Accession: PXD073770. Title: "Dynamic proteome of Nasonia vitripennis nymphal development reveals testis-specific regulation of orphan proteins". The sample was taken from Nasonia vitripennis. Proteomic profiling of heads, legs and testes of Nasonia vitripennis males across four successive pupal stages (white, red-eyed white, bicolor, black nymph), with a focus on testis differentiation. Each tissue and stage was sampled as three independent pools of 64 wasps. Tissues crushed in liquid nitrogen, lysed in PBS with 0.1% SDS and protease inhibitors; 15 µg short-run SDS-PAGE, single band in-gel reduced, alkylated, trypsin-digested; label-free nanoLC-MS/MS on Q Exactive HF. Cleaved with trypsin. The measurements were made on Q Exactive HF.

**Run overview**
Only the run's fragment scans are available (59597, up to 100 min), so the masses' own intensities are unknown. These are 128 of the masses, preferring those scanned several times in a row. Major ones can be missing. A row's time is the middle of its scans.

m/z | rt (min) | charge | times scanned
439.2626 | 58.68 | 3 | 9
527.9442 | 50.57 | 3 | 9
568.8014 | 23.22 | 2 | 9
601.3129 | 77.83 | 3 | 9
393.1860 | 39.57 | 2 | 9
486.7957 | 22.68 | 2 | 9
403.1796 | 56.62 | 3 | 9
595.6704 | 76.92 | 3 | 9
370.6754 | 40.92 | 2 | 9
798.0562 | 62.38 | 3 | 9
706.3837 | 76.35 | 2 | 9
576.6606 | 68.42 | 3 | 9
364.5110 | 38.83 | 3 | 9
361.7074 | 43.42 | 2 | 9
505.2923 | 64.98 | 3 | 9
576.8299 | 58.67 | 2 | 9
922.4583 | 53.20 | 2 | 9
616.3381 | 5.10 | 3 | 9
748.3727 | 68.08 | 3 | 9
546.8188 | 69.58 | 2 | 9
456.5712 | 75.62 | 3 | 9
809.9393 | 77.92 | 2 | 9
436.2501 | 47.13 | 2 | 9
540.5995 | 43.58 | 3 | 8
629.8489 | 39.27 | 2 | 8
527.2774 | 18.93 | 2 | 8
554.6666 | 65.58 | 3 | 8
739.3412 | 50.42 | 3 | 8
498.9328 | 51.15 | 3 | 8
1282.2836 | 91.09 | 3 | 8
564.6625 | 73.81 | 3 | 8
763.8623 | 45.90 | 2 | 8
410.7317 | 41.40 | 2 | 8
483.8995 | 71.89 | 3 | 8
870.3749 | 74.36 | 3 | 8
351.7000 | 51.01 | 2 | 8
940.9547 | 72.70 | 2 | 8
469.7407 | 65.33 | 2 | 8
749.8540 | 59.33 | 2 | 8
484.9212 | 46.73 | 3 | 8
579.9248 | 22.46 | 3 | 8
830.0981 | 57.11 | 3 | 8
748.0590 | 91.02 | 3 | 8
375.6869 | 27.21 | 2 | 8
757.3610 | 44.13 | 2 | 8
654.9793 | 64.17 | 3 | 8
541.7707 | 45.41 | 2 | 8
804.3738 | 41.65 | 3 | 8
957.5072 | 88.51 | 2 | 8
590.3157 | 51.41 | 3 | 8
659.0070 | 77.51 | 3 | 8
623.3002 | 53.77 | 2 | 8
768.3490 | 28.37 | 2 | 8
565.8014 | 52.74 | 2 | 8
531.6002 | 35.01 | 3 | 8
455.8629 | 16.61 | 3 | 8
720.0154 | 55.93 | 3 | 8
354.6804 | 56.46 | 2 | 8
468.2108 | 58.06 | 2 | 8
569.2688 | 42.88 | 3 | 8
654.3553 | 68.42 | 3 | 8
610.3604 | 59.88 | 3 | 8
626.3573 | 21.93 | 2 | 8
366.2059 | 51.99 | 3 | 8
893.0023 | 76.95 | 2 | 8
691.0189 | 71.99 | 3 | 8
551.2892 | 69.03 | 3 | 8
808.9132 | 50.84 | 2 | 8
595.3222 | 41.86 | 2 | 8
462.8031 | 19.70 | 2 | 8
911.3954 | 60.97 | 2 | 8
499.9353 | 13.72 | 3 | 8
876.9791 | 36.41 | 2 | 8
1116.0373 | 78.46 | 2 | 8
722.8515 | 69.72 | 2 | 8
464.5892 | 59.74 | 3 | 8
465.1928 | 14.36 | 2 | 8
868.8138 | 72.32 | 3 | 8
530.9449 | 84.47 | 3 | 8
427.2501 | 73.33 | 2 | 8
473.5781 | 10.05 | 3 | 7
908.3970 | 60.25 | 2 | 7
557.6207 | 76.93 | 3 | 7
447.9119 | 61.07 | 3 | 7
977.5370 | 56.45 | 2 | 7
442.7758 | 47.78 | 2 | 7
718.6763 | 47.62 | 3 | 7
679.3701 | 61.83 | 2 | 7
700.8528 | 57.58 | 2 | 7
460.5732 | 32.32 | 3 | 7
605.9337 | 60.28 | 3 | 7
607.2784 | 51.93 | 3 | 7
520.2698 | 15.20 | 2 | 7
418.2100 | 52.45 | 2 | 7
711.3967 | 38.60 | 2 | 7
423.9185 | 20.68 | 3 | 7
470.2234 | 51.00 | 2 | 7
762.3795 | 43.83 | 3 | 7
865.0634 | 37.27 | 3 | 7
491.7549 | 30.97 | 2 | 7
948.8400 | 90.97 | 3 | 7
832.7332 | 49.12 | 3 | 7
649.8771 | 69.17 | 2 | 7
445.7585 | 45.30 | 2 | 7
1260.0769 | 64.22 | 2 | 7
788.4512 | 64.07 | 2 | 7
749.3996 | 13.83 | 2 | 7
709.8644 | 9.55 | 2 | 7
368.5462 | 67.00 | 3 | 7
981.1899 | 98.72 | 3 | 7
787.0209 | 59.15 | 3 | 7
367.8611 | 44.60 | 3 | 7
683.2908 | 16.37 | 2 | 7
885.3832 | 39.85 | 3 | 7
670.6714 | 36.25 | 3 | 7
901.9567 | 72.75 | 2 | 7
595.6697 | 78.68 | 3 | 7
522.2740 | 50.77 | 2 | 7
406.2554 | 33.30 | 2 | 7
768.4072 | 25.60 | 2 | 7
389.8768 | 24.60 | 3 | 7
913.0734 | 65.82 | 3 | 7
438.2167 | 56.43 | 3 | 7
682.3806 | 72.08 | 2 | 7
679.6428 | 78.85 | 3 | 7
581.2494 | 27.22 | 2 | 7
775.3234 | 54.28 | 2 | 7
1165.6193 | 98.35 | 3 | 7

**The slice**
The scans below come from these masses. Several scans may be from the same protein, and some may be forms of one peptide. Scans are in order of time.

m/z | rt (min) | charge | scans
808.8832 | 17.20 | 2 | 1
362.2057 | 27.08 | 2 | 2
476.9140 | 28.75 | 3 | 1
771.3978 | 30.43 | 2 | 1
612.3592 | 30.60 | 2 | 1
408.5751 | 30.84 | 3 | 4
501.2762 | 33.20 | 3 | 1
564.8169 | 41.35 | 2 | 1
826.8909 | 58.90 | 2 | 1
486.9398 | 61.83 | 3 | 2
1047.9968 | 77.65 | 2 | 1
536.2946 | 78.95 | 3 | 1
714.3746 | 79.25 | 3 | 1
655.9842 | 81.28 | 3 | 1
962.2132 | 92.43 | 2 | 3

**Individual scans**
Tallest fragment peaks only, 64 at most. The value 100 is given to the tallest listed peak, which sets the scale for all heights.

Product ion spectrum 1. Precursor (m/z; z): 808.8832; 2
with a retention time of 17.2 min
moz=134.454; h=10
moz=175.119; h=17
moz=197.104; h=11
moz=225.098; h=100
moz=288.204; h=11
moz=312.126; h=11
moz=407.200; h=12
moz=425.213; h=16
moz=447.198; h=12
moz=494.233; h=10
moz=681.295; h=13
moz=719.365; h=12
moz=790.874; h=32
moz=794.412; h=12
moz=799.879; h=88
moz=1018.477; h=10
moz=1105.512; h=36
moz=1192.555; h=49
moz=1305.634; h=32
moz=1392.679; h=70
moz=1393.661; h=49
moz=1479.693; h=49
Match: HSSLSSNNASSQELR
Confidence: 0.99
Other candidates: -
Protein: phenylalanine--tRNA ligase (100124102, A0A7M7G8T4)
Peak identities: {"b2": 225.098, "p-18(2+)": 799.879, "y13": 1392.679, "y14": 1479.693, "y11": 1192.555, "y10": 1105.512, "y12": 1305.634, "y1": 175.119, "b4": 425.213, "y6": 719.365, "b4-18": 407.200, "b3": 312.126, "a2": 197.104, "y2": 288.204, "b5-18": 494.233, "y9": 1018.477}

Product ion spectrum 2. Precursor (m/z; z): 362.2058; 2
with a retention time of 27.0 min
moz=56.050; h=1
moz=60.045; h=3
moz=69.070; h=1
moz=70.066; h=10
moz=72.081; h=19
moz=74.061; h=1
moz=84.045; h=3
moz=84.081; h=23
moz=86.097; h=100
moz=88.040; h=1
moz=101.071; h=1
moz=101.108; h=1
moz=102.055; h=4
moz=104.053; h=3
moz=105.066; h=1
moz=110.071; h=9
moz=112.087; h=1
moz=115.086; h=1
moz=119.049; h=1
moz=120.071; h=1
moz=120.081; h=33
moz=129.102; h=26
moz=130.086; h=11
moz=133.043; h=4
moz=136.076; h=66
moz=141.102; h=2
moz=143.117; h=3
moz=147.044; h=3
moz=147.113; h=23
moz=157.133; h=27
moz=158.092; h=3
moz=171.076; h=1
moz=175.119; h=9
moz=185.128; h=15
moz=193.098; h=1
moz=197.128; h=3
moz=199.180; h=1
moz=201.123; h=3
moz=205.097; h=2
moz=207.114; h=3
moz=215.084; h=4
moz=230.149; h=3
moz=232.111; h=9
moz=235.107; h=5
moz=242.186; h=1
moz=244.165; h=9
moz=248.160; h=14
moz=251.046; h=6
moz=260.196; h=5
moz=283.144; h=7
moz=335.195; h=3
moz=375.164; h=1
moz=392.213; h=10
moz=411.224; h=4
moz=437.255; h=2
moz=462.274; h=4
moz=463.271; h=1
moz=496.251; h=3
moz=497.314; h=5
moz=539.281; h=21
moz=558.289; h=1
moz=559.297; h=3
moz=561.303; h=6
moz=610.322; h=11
Match: LAFGSTK
Confidence: 0.99
Other candidates: -
Protein: Mitochondrial-processing peptidase subunit alpha (100120518, A0A7M6W5R0)
Peak identities: {"imm L/I": 86.097, "imm F": 120.081, "a2": 157.133, "y1-18": 129.102, "y1": 147.113, "imm K-17": 84.081, "y5": 539.281, "b2": 185.128, "y2": 248.160, "y1-17": 130.086, "y6": 610.322, "y4": 392.213, "y3": 335.195, "imm S": 60.045, "y2-18": 230.149, "internal FG": 205.097, "imm K": 101.108, "imm T": 74.061}

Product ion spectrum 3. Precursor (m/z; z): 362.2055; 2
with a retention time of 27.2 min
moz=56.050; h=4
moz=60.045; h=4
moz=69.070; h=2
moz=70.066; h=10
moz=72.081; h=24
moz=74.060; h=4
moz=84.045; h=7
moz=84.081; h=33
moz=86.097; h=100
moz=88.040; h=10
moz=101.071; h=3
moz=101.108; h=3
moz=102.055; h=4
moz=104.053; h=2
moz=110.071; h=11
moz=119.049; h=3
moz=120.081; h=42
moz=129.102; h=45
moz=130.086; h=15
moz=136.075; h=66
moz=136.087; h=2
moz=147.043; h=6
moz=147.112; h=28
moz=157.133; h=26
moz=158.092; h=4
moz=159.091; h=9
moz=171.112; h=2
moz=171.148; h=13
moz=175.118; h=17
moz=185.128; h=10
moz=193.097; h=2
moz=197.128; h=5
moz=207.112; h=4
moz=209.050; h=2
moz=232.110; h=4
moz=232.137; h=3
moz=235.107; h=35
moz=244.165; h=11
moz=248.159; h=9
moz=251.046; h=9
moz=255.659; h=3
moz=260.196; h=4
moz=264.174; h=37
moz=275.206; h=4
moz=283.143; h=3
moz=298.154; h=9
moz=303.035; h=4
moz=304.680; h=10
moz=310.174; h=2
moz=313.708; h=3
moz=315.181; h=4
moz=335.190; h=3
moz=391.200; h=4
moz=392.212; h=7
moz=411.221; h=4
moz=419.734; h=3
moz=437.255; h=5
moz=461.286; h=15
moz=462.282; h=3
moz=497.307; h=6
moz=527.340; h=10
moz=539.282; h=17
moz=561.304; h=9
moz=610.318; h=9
The same precursor as scan 2 and at about the same time. Shared peaks include that scan's b2, y1, y2, y3, y4, y5 and y6.
Match: LAFGSTK
Confidence: 0.99
Other candidates: -
Protein: Mitochondrial-processing peptidase subunit alpha (100120518, A0A7M6W5R0)
Peak identities: {"imm L/I": 86.097, "y1-18": 129.102, "imm F": 120.081, "imm K-17": 84.081, "y1": 147.112, "a2": 157.133, "y5": 539.282, "y1-17": 130.086, "b2": 185.128, "y6": 610.318, "y2": 248.159, "y4": 392.212, "imm T": 74.060, "imm S": 60.045, "imm K": 101.108, "y3": 335.190}

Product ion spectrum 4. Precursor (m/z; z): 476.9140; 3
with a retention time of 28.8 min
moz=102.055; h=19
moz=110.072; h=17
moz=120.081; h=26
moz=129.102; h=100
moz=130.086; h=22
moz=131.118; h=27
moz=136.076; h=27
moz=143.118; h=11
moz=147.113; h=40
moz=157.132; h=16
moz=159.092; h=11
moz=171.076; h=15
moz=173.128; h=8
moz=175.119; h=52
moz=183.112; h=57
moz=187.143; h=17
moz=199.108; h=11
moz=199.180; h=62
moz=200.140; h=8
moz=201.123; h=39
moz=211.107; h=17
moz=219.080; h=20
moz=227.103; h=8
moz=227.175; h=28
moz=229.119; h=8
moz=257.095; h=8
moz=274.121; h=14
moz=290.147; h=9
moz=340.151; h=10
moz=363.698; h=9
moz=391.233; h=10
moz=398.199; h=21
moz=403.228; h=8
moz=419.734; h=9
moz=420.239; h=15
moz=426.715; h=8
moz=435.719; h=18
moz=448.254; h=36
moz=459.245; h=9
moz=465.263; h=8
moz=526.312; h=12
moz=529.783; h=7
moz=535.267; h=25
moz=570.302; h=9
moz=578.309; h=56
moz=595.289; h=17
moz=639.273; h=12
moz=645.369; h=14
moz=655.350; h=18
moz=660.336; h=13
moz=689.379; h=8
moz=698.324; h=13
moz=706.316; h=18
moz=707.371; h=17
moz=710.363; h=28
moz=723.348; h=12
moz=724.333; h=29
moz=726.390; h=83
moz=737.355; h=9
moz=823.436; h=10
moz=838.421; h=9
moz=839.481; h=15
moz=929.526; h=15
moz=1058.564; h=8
Match: IC(cam)PEGNINKIDR
Confidence: 0.99
Other candidates: -
Protein: Mitochondrial-processing peptidase subunit alpha (100120518, A0A7M6W5R0)
Peak identities: {"y10(2+)": 578.309, "y1": 175.119, "imm E": 102.055, "y8": 929.526, "y5": 645.369, "b2": 274.121, "y2": 290.147, "b10(2+)": 570.302, "y8(2+)": 465.263, "y3": 403.228, "y9": 1058.564, "y9(2+)": 529.783}

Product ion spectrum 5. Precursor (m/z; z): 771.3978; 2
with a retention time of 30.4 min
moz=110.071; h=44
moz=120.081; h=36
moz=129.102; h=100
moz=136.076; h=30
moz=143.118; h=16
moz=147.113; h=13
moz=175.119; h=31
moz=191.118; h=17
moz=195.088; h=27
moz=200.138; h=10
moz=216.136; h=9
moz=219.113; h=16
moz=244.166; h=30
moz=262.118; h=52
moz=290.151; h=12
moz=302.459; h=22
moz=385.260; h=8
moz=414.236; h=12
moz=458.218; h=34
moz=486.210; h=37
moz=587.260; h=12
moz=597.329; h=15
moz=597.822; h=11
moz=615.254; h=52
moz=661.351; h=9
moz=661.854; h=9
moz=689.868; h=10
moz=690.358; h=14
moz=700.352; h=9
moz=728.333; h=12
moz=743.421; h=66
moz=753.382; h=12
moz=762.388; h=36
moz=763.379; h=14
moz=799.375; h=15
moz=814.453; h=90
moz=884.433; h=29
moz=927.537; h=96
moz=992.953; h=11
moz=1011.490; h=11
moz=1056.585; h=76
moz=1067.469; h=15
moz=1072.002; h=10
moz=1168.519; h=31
Match: YGAGHEIAGQVNVAR
Confidence: 0.99
Other candidates: -
Protein: phenylalanine--tRNA ligase (100124102, A0A7M7G8T4)
Peak identities: {"y9": 927.537, "y8": 814.453, "y10": 1056.585, "y7": 743.421, "b6": 615.254, "imm H": 110.071, "b5": 486.210, "p-18(2+)": 762.388, "a5": 458.218, "y1": 175.119, "imm Y": 136.076, "internal GH": 195.088, "y11(2+)": 597.329, "b8": 799.375, "b7": 728.333, "a6": 587.260, "y14(2+)": 689.868, "y13(2+)+i": 661.854, "y13(2+)": 661.351}

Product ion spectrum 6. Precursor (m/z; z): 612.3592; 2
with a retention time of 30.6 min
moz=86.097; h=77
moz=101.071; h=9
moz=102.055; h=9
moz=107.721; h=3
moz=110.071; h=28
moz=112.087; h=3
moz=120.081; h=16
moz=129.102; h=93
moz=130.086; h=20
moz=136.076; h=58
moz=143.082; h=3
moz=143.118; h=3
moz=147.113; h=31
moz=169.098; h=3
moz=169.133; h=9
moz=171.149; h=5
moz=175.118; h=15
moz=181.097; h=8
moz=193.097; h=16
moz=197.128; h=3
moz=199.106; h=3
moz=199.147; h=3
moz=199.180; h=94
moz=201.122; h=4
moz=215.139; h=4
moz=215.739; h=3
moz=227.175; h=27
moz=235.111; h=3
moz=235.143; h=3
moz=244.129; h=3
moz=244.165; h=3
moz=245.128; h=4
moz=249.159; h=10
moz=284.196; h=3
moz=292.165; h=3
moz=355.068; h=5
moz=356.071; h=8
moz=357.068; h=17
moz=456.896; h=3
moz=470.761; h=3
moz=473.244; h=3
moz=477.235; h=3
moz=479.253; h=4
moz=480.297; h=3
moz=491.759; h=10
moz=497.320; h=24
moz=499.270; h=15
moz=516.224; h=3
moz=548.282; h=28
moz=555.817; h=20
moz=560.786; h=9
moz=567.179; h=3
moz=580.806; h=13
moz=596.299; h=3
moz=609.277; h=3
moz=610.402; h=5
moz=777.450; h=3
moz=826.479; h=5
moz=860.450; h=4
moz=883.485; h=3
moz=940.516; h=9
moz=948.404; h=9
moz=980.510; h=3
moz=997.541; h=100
Match: IIGGGSEIPRPK
Confidence: 0.99
Other candidates: -
Protein: Serpin domain-containing protein (A0A7M7QN64)
Peak identities: {"y10": 997.541, "a2": 199.180, "y1-18": 129.102, "imm L/I": 86.097, "y1": 147.113, "b2": 227.175, "y4": 497.320, "y1-17": 130.086, "y11(2+)": 555.817, "y10(2+)": 499.270, "imm E": 102.055, "y9": 940.516, "y5": 610.402, "y7": 826.479, "y9(2+)": 470.761, "y10-17": 980.510, "b7-18": 596.299, "y8": 883.485, "y2": 244.165, "b3": 284.196, "y4-17": 480.297, "imm R-17": 112.087}

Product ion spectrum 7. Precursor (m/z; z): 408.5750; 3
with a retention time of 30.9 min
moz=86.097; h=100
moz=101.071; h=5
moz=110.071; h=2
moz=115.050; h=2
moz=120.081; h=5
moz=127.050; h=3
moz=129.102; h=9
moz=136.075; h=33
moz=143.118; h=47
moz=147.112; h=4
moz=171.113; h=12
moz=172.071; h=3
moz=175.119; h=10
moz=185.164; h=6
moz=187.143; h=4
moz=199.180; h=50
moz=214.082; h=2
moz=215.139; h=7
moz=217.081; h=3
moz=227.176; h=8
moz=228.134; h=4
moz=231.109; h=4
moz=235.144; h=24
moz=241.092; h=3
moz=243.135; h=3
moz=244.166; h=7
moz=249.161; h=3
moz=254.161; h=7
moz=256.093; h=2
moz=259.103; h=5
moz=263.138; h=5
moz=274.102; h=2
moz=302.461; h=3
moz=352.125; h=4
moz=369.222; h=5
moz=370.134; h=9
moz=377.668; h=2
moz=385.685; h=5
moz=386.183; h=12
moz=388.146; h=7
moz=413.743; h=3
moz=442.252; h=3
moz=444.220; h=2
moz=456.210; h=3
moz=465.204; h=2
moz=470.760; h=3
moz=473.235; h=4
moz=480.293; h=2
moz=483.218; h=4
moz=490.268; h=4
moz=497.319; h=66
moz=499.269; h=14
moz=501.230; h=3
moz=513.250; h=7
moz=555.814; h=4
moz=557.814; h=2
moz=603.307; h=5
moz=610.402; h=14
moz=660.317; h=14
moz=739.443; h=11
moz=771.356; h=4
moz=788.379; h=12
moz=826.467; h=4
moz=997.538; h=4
The same neutral mass as scan 6, in a different charge state and at about the same time. Shared peaks include scan 6's y2, y4, y5, y7, y9(2+), y10, y10(2+) and y11(2+).
Match: IIGGGSEIPRPK
Confidence: 0.99
Other candidates: -
Protein: Serpin domain-containing protein (A0A7M7QN64)
Peak identities: {"imm L/I": 86.097, "y4": 497.319, "a2": 199.180, "internal IG-28": 143.118, "y10(2+)": 499.269, "y5": 610.402, "internal IG": 171.113, "y6": 739.443, "y1-18": 129.102, "b2": 227.176, "y2": 244.166, "internal EI-28": 215.139, "internal PR": 254.161, "internal GGGS": 259.103, "y11(2+)": 555.814, "y1": 147.112, "y10": 997.538, "y7": 826.467, "internal IGG": 228.134, "y10-18(2+)": 490.268, "internal GGG": 172.071, "y8(2+)": 442.252, "y9(2+)": 470.760, "y4(2+)": 249.161, "y7(2+)": 413.743, "internal SE": 217.081, "internal EI": 243.135, "internal GG": 115.050, "internal GSE": 274.102, "y4-17": 480.293, "internal GSE-18": 256.093}

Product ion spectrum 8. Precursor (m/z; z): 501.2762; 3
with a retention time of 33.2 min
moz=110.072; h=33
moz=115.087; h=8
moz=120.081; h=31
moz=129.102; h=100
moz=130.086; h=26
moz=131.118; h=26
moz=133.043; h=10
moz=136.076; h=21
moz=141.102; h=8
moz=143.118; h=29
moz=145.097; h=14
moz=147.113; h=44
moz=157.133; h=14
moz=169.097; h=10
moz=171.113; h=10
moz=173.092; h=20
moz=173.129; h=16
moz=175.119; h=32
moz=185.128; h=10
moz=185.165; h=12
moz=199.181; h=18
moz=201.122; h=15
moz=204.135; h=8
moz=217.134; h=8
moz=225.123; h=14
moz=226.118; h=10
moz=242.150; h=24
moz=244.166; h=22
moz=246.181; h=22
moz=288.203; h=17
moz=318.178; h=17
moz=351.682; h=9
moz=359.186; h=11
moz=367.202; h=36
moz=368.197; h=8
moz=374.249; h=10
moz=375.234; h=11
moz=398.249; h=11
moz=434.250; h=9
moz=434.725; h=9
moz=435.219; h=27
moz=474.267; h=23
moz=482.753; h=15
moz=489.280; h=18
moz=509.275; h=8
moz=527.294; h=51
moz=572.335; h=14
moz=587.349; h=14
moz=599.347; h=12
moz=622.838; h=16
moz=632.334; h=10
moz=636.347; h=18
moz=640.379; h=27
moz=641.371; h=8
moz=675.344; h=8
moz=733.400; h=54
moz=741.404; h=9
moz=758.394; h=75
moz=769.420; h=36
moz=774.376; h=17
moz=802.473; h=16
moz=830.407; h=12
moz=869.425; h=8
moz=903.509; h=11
Match: RLQEIEPFDKAR
Confidence: 0.99
Other candidates: -
Protein: phenylalanine--tRNA ligase (100124102, A0A7M7G8T4)
Peak identities: {"y6": 733.400, "b4": 527.294, "b6": 769.420, "y6(2+)": 367.202, "y1": 175.119, "imm F": 120.081, "b5": 640.379, "y5": 636.347, "y4": 489.280, "b3": 398.249, "y3": 374.249}

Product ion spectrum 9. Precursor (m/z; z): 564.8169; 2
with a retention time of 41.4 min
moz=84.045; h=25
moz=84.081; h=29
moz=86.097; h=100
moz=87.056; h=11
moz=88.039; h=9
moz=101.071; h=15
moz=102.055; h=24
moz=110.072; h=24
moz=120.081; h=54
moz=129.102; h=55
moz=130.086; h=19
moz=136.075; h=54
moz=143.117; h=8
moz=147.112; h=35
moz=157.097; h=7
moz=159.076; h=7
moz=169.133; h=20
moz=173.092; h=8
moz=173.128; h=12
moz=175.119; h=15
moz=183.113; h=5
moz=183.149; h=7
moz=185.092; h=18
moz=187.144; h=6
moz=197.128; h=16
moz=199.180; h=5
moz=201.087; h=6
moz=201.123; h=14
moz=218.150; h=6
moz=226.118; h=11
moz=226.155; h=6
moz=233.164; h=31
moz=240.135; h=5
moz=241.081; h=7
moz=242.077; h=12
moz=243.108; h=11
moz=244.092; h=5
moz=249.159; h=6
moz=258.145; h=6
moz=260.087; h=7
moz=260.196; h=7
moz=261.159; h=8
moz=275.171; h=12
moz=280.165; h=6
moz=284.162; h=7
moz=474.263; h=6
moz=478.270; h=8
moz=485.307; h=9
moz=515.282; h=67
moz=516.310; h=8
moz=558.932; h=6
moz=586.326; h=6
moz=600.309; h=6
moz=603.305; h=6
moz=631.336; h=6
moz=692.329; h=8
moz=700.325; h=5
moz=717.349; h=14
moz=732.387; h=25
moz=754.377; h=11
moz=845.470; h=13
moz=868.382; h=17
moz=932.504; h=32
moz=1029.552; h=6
Match: VPSITDQIQK
Confidence: 0.99
Other candidates: -
Protein: phenylalanine--tRNA ligase (100124102, A0A7M7G8T4)
Peak identities: {"imm L/I": 86.097, "y9(2+)": 515.282, "y1-18": 129.102, "y1": 147.112, "y8": 932.504, "imm K-17": 84.081, "y6": 732.387, "imm Q-17": 84.045, "a2": 169.133, "y1-17": 130.086, "b2": 197.128, "imm Q": 101.071, "y7": 845.470, "y2": 275.171, "imm D": 88.039, "y4": 516.310, "b3": 284.162, "y5": 631.336, "y2-17": 258.145, "y9": 1029.552}

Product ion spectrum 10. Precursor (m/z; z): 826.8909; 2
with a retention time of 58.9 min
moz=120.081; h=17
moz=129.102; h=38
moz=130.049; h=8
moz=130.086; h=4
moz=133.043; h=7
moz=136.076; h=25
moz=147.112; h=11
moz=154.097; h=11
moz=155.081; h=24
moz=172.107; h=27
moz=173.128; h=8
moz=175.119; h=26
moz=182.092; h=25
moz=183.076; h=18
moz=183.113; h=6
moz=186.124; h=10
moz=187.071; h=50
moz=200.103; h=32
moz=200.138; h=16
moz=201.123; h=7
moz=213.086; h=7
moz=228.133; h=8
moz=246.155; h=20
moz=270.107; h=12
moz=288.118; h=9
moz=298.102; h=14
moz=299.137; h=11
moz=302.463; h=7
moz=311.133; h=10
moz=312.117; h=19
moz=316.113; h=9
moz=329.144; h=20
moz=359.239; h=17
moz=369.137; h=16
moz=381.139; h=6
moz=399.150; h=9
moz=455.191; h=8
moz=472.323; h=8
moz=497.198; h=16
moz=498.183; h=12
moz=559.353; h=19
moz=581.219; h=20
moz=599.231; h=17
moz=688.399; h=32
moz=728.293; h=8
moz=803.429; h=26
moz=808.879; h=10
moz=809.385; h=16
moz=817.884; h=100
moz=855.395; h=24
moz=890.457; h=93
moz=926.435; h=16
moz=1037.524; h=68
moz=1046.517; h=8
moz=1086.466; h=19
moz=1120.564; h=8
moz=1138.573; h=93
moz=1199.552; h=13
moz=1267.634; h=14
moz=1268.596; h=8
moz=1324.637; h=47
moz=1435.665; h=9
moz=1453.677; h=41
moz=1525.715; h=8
Match: QAEGETFSDESLLAR
Confidence: 0.99
Other candidates: -
Protein: phenylalanine--tRNA ligase (100124102, A0A7M7G8T4)
Peak identities: {"p-18(2+)": 817.884, "y8": 890.457, "y10": 1138.573, "y9": 1037.524, "internal EG": 187.071, "y12": 1324.637, "y13": 1453.677, "y6": 688.399, "b2": 200.103, "a2": 172.107, "y7": 803.429, "y1": 175.119, "b2-18": 182.092, "b3": 329.144, "y2": 246.155, "y5": 559.353, "b3-17": 312.117, "b2-17": 183.076, "y3": 359.239, "imm F": 120.081, "b6-17": 599.231, "b4-17": 369.137, "b5-18": 497.198, "internal EGE-18": 298.102, "b5-17": 498.183, "internal GET-18": 270.107, "b3-18": 311.133, "internal GET": 288.118, "internal EGE": 316.113, "y13-18": 1435.665, "y4": 472.323, "internal SL-28": 173.128, "y10-18": 1120.564, "internal SL": 201.123, "internal SL-18": 183.113}
Another precursor seems to contribute: YYQLC(cam)APYYEQR (2+), giving b3 455.191, y6 855.395, y7 926.435, y8 1086.466, y9 1199.552

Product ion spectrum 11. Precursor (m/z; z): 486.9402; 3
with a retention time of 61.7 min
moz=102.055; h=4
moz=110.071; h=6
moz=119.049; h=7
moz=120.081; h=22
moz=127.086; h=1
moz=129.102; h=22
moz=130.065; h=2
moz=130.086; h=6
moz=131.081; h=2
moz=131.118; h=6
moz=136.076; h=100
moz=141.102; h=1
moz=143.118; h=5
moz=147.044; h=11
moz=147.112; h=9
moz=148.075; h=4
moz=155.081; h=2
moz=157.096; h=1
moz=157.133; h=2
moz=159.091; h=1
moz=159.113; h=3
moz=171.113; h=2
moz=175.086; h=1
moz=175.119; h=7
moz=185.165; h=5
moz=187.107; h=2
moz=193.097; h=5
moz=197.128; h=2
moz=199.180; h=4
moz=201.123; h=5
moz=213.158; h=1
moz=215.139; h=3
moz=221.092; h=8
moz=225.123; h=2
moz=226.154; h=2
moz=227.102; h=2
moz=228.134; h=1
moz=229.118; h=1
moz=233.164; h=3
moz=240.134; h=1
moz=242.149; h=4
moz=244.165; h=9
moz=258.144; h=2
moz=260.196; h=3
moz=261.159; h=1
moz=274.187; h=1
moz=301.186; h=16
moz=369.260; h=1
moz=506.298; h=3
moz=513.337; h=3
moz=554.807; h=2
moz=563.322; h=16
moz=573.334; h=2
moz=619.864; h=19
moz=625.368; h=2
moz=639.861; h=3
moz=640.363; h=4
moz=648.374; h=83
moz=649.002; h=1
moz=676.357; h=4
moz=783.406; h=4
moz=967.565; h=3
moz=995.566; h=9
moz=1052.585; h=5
Match: YGLNNIRDLVGPK
Confidence: 0.99
Other candidates: -
Protein: phenylalanine--tRNA ligase (100124102, A0A7M7G8T4)
Peak identities: {"imm Y": 136.076, "y12(2+)": 648.374, "y1-18": 129.102, "y11(2+)": 619.864, "y3": 301.186, "y10(2+)": 563.322, "y1": 147.112, "y2": 244.165, "b2": 221.092, "y1-17": 130.086, "internal DL-28": 201.123, "a2": 193.097, "internal GL-28": 143.118, "internal LV-28": 185.165, "y12-17(2+)+i": 640.363, "y12-17(2+)": 639.861, "y5": 513.337, "y9(2+)": 506.298, "y10-17(2+)": 554.807, "internal GP": 155.081, "internal GL": 171.113, "y2-18": 226.154, "internal GP-28": 127.086, "internal VG": 157.096, "internal DL": 229.118, "internal LV": 213.158, "internal LN": 228.134}

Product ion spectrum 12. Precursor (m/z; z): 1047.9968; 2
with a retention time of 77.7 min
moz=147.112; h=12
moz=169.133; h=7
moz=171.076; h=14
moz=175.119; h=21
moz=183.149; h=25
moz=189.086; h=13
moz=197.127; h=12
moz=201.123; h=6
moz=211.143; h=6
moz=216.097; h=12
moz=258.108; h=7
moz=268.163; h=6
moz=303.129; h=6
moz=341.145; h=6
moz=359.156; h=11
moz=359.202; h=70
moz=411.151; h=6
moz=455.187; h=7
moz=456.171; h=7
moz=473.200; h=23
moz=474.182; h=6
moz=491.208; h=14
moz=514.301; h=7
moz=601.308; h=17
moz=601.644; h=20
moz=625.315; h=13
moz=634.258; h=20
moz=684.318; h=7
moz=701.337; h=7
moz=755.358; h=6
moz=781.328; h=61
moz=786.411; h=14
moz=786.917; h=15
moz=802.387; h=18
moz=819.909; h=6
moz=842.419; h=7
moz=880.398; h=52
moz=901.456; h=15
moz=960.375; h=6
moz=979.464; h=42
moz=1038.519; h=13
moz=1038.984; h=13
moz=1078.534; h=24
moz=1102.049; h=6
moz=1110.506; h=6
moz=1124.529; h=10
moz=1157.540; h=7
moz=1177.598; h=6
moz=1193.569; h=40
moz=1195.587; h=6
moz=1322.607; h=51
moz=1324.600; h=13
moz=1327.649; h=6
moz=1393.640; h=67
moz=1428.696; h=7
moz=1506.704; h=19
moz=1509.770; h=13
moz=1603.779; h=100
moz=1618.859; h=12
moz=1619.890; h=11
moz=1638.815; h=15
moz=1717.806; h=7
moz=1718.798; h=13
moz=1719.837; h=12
Match: TSSTNPIAEDVVVFC(cam)DPSR as its M+1 isotope
Confidence: 0.99
Other candidates: -
Protein: phenylalanine--tRNA ligase (100124102, A0A7M7G8T4)
Peak identities: {"y14": 1603.779, "y3": 359.202, "y12": 1393.640, "y6": 781.328, "y7": 880.398, "y11": 1322.607, "y8": 979.464, "y10": 1193.569, "internal PI-28": 183.149, "y9": 1078.534, "b5-18": 473.200, "y1": 175.119, "y5": 634.258, "y13": 1506.704, "y14(2+)": 802.387, "b5": 491.208, "b2-18": 171.076, "internal PIAEDV": 625.315, "b2": 189.086, "p-17(2+)": 1038.984, "y15+i": 1718.798, "internal TN": 216.097, "b4-18": 359.156, "b7": 701.337, "b3-18": 258.108, "b7-17": 684.318, "y15": 1717.806, "b5-17": 474.182, "b8-17": 755.358, "internal PI": 211.143, "internal STN": 303.129}

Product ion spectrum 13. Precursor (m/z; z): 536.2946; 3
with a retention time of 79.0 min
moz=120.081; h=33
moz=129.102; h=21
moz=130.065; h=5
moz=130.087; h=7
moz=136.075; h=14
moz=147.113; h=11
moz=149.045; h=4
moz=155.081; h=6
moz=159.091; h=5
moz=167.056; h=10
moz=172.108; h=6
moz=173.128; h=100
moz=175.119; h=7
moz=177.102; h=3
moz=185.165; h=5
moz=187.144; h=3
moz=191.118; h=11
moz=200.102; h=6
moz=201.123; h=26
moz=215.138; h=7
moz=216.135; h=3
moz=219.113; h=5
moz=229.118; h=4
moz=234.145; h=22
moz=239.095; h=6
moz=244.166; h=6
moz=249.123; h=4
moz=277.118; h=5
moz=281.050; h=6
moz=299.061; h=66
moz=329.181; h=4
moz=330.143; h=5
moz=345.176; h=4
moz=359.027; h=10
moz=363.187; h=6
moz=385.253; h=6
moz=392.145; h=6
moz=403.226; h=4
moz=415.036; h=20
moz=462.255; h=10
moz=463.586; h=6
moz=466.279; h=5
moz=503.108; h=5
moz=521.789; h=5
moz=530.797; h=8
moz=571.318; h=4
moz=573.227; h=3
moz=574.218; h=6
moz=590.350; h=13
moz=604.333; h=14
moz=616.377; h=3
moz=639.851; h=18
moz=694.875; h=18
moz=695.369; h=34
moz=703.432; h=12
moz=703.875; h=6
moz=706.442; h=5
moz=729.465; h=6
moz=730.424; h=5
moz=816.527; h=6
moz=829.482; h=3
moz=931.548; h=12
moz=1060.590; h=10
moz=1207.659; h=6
Match: SLQAFEDLLKVESK
Confidence: 0.99
Other candidates: -
Protein: phenylalanine--tRNA ligase (100124102, A0A7M7G8T4)
Peak identities: {"a2": 173.128, "y12-17(2+)": 695.369, "imm F": 120.081, "b2": 201.123, "y2": 234.145, "y1-18": 129.102, "y11(2+)": 639.851, "y12-18(2+)": 694.875, "y10(2+)": 604.333, "y5": 590.350, "y8": 931.548, "y6": 703.432, "y1": 147.113, "internal AF-28": 191.118, "y4": 462.255, "y9": 1060.590, "y9(2+)": 530.797, "y1-17": 130.087, "y12(2+)": 703.875, "y7": 816.527, "y10": 1207.659, "internal QA": 200.102, "internal QA-28": 172.108, "y3": 363.187, "internal FED": 392.145, "y9-18(2+)": 521.789, "internal FE": 277.118, "internal AF": 219.113, "y8(2+)": 466.279, "internal FE-28": 249.123, "y3-18": 345.176, "internal DL": 229.118, "b3": 329.181, "y2-18": 216.135}

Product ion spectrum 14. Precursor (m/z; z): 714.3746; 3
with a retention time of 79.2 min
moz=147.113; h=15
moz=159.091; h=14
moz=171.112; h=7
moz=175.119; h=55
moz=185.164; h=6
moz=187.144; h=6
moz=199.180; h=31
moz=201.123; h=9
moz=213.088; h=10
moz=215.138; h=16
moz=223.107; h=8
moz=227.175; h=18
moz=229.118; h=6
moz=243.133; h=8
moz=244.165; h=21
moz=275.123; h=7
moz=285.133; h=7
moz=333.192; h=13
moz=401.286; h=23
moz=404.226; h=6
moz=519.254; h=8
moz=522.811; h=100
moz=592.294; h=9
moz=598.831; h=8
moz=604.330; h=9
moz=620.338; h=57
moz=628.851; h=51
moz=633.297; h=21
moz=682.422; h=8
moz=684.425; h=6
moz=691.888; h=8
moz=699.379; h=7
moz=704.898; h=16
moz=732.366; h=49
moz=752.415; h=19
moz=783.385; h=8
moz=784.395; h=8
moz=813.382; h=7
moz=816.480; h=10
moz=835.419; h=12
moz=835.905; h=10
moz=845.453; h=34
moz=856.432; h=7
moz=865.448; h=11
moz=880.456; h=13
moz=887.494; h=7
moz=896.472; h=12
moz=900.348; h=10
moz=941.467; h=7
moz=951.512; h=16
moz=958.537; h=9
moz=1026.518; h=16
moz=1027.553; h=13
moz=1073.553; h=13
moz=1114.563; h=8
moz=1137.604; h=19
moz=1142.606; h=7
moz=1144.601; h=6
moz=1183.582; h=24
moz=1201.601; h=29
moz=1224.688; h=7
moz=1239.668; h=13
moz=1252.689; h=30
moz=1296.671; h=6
Match: IEKPEADLTADLLVNDAWK
Confidence: 0.99
Other candidates: -
Protein: phenylalanine--tRNA ligase (100124102, A0A7M7G8T4)
Peak identities: {"y6": 732.366, "y7": 845.453, "b11": 1183.582, "y5": 633.297, "a2": 215.138, "y1": 147.113, "imm W": 159.091, "y9": 1073.553, "y2": 333.192, "b8": 896.472, "y8": 958.537, "b11(2+)": 592.294, "b2": 243.133, "y4": 519.254, "b7": 783.385, "y10": 1144.601, "y3": 404.226, "b12": 1296.671}

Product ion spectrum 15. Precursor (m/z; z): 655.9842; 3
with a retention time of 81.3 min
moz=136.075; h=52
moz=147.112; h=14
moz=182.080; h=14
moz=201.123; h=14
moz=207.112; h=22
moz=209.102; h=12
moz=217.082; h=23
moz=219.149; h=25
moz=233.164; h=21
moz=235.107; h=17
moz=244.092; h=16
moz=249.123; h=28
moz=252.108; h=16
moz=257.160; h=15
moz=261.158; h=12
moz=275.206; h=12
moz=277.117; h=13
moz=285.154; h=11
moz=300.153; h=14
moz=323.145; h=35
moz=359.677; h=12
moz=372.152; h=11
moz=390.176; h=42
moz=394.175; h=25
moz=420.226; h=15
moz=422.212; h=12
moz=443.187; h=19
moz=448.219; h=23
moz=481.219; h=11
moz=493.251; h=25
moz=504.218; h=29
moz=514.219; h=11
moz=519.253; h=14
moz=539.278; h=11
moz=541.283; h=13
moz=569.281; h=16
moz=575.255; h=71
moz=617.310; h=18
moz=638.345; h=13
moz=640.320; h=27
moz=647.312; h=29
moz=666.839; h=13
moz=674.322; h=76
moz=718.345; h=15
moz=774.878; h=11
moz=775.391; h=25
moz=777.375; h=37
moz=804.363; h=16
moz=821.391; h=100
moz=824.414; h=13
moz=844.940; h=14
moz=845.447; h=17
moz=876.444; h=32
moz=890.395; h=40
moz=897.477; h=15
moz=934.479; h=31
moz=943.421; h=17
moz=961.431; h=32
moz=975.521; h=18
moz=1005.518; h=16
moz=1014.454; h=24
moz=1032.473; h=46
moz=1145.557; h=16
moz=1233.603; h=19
Match: YAGGVAGAAGDAALFVANHAY
Confidence: 0.99
Other candidates: -
Protein: Fructose-bisphosphate aldolase (100118253, A0A7M6UVM6)
Peak identities: {"y7": 821.391, "y6": 674.322, "y5": 575.255, "imm Y": 136.075, "b13": 1032.473, "y3": 390.176, "b11": 890.395, "internal ANH": 323.145, "b12": 961.431, "y8": 934.479, "b8": 647.312, "y4": 504.218, "b13-18": 1014.454, "b5": 448.219, "a2": 207.112, "internal LF-28": 233.164, "b12-18": 943.421, "b2": 235.107, "b14": 1145.557, "y9": 1005.518, "internal NH": 252.108, "internal AGD": 244.092, "y7-17": 804.363, "b9": 718.345, "b6": 519.253, "y1": 182.080, "internal HA": 209.102, "internal LF": 261.158, "internal VANH": 422.212, "internal VAN": 285.154}

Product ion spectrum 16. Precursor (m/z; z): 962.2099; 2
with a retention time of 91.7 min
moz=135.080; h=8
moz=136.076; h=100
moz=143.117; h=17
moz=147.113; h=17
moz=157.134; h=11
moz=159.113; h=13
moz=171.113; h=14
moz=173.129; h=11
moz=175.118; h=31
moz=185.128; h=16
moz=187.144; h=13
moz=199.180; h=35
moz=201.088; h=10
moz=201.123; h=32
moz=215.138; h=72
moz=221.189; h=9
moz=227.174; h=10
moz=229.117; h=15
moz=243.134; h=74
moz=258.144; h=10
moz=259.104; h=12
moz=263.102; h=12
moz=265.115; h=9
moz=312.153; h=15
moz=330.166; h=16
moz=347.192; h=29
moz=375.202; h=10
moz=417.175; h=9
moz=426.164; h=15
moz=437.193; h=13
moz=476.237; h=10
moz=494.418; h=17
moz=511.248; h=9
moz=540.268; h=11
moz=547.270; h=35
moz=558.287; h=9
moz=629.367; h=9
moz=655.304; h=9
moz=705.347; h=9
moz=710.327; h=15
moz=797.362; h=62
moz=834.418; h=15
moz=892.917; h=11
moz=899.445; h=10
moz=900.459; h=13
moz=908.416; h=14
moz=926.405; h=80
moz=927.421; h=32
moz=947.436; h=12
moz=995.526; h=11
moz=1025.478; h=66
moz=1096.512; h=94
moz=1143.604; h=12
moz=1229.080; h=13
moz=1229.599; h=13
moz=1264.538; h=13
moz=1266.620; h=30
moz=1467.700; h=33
Match: no reliable match

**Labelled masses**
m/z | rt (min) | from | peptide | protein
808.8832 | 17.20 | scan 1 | HSSLSSNNASSQELR | phenylalanine--tRNA ligase (A0A7M7G8T4)
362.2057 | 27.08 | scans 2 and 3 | LAFGSTK | Mitochondrial-processing peptidase subunit alpha (A0A7M6W5R0)
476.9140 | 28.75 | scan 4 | IC(cam)PEGNINKIDR | Mitochondrial-processing peptidase subunit alpha (A0A7M6W5R0)
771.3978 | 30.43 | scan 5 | YGAGHEIAGQVNVAR | phenylalanine--tRNA ligase (A0A7M7G8T4)
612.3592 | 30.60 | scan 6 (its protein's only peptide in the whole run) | IIGGGSEIPRPK | Serpin domain-containing protein (A0A7M7QN64) (rests on one peptide)
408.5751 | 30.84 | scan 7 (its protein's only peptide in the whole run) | IIGGGSEIPRPK | Serpin domain-containing protein (A0A7M7QN64) (rests on one peptide)
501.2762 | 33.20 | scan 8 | RLQEIEPFDKAR | phenylalanine--tRNA ligase (A0A7M7G8T4)
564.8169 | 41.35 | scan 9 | VPSITDQIQK | phenylalanine--tRNA ligase (A0A7M7G8T4)
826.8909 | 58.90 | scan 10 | QAEGETFSDESLLAR | phenylalanine--tRNA ligase (A0A7M7G8T4)
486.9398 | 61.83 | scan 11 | YGLNNIRDLVGPK | phenylalanine--tRNA ligase (A0A7M7G8T4)
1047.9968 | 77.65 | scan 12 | TSSTNPIAEDVVVFC(cam)DPSR as its M+1 isotope | phenylalanine--tRNA ligase (A0A7M7G8T4)
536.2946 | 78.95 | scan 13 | SLQAFEDLLKVESK | phenylalanine--tRNA ligase (A0A7M7G8T4)
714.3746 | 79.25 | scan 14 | IEKPEADLTADLLVNDAWK | phenylalanine--tRNA ligase (A0A7M7G8T4)
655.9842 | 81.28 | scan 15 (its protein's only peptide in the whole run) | YAGGVAGAAGDAALFVANHAY | Fructose-bisphosphate aldolase (A0A7M6UVM6) (rests on one peptide)
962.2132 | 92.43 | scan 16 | unknown | -

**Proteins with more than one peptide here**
- Scans 1, 5, 8, 9, 10, 11, 12, 13 and 14: 9 peptides of phenylalanine--tRNA ligase (100124102, A0A7M7G8T4). These scans cover residues 41-54, 129-138, 180-198, 464-476, 502-516, 520-538, 563-577, 613-627 and 660-671 of its 702 residues.
- Scans 2, 3 and 4: 2 peptides of Mitochondrial-processing peptidase subunit alpha (100120518, A0A7M6W5R0). These scans cover residues 122-128 and 231-242 of its 542 residues.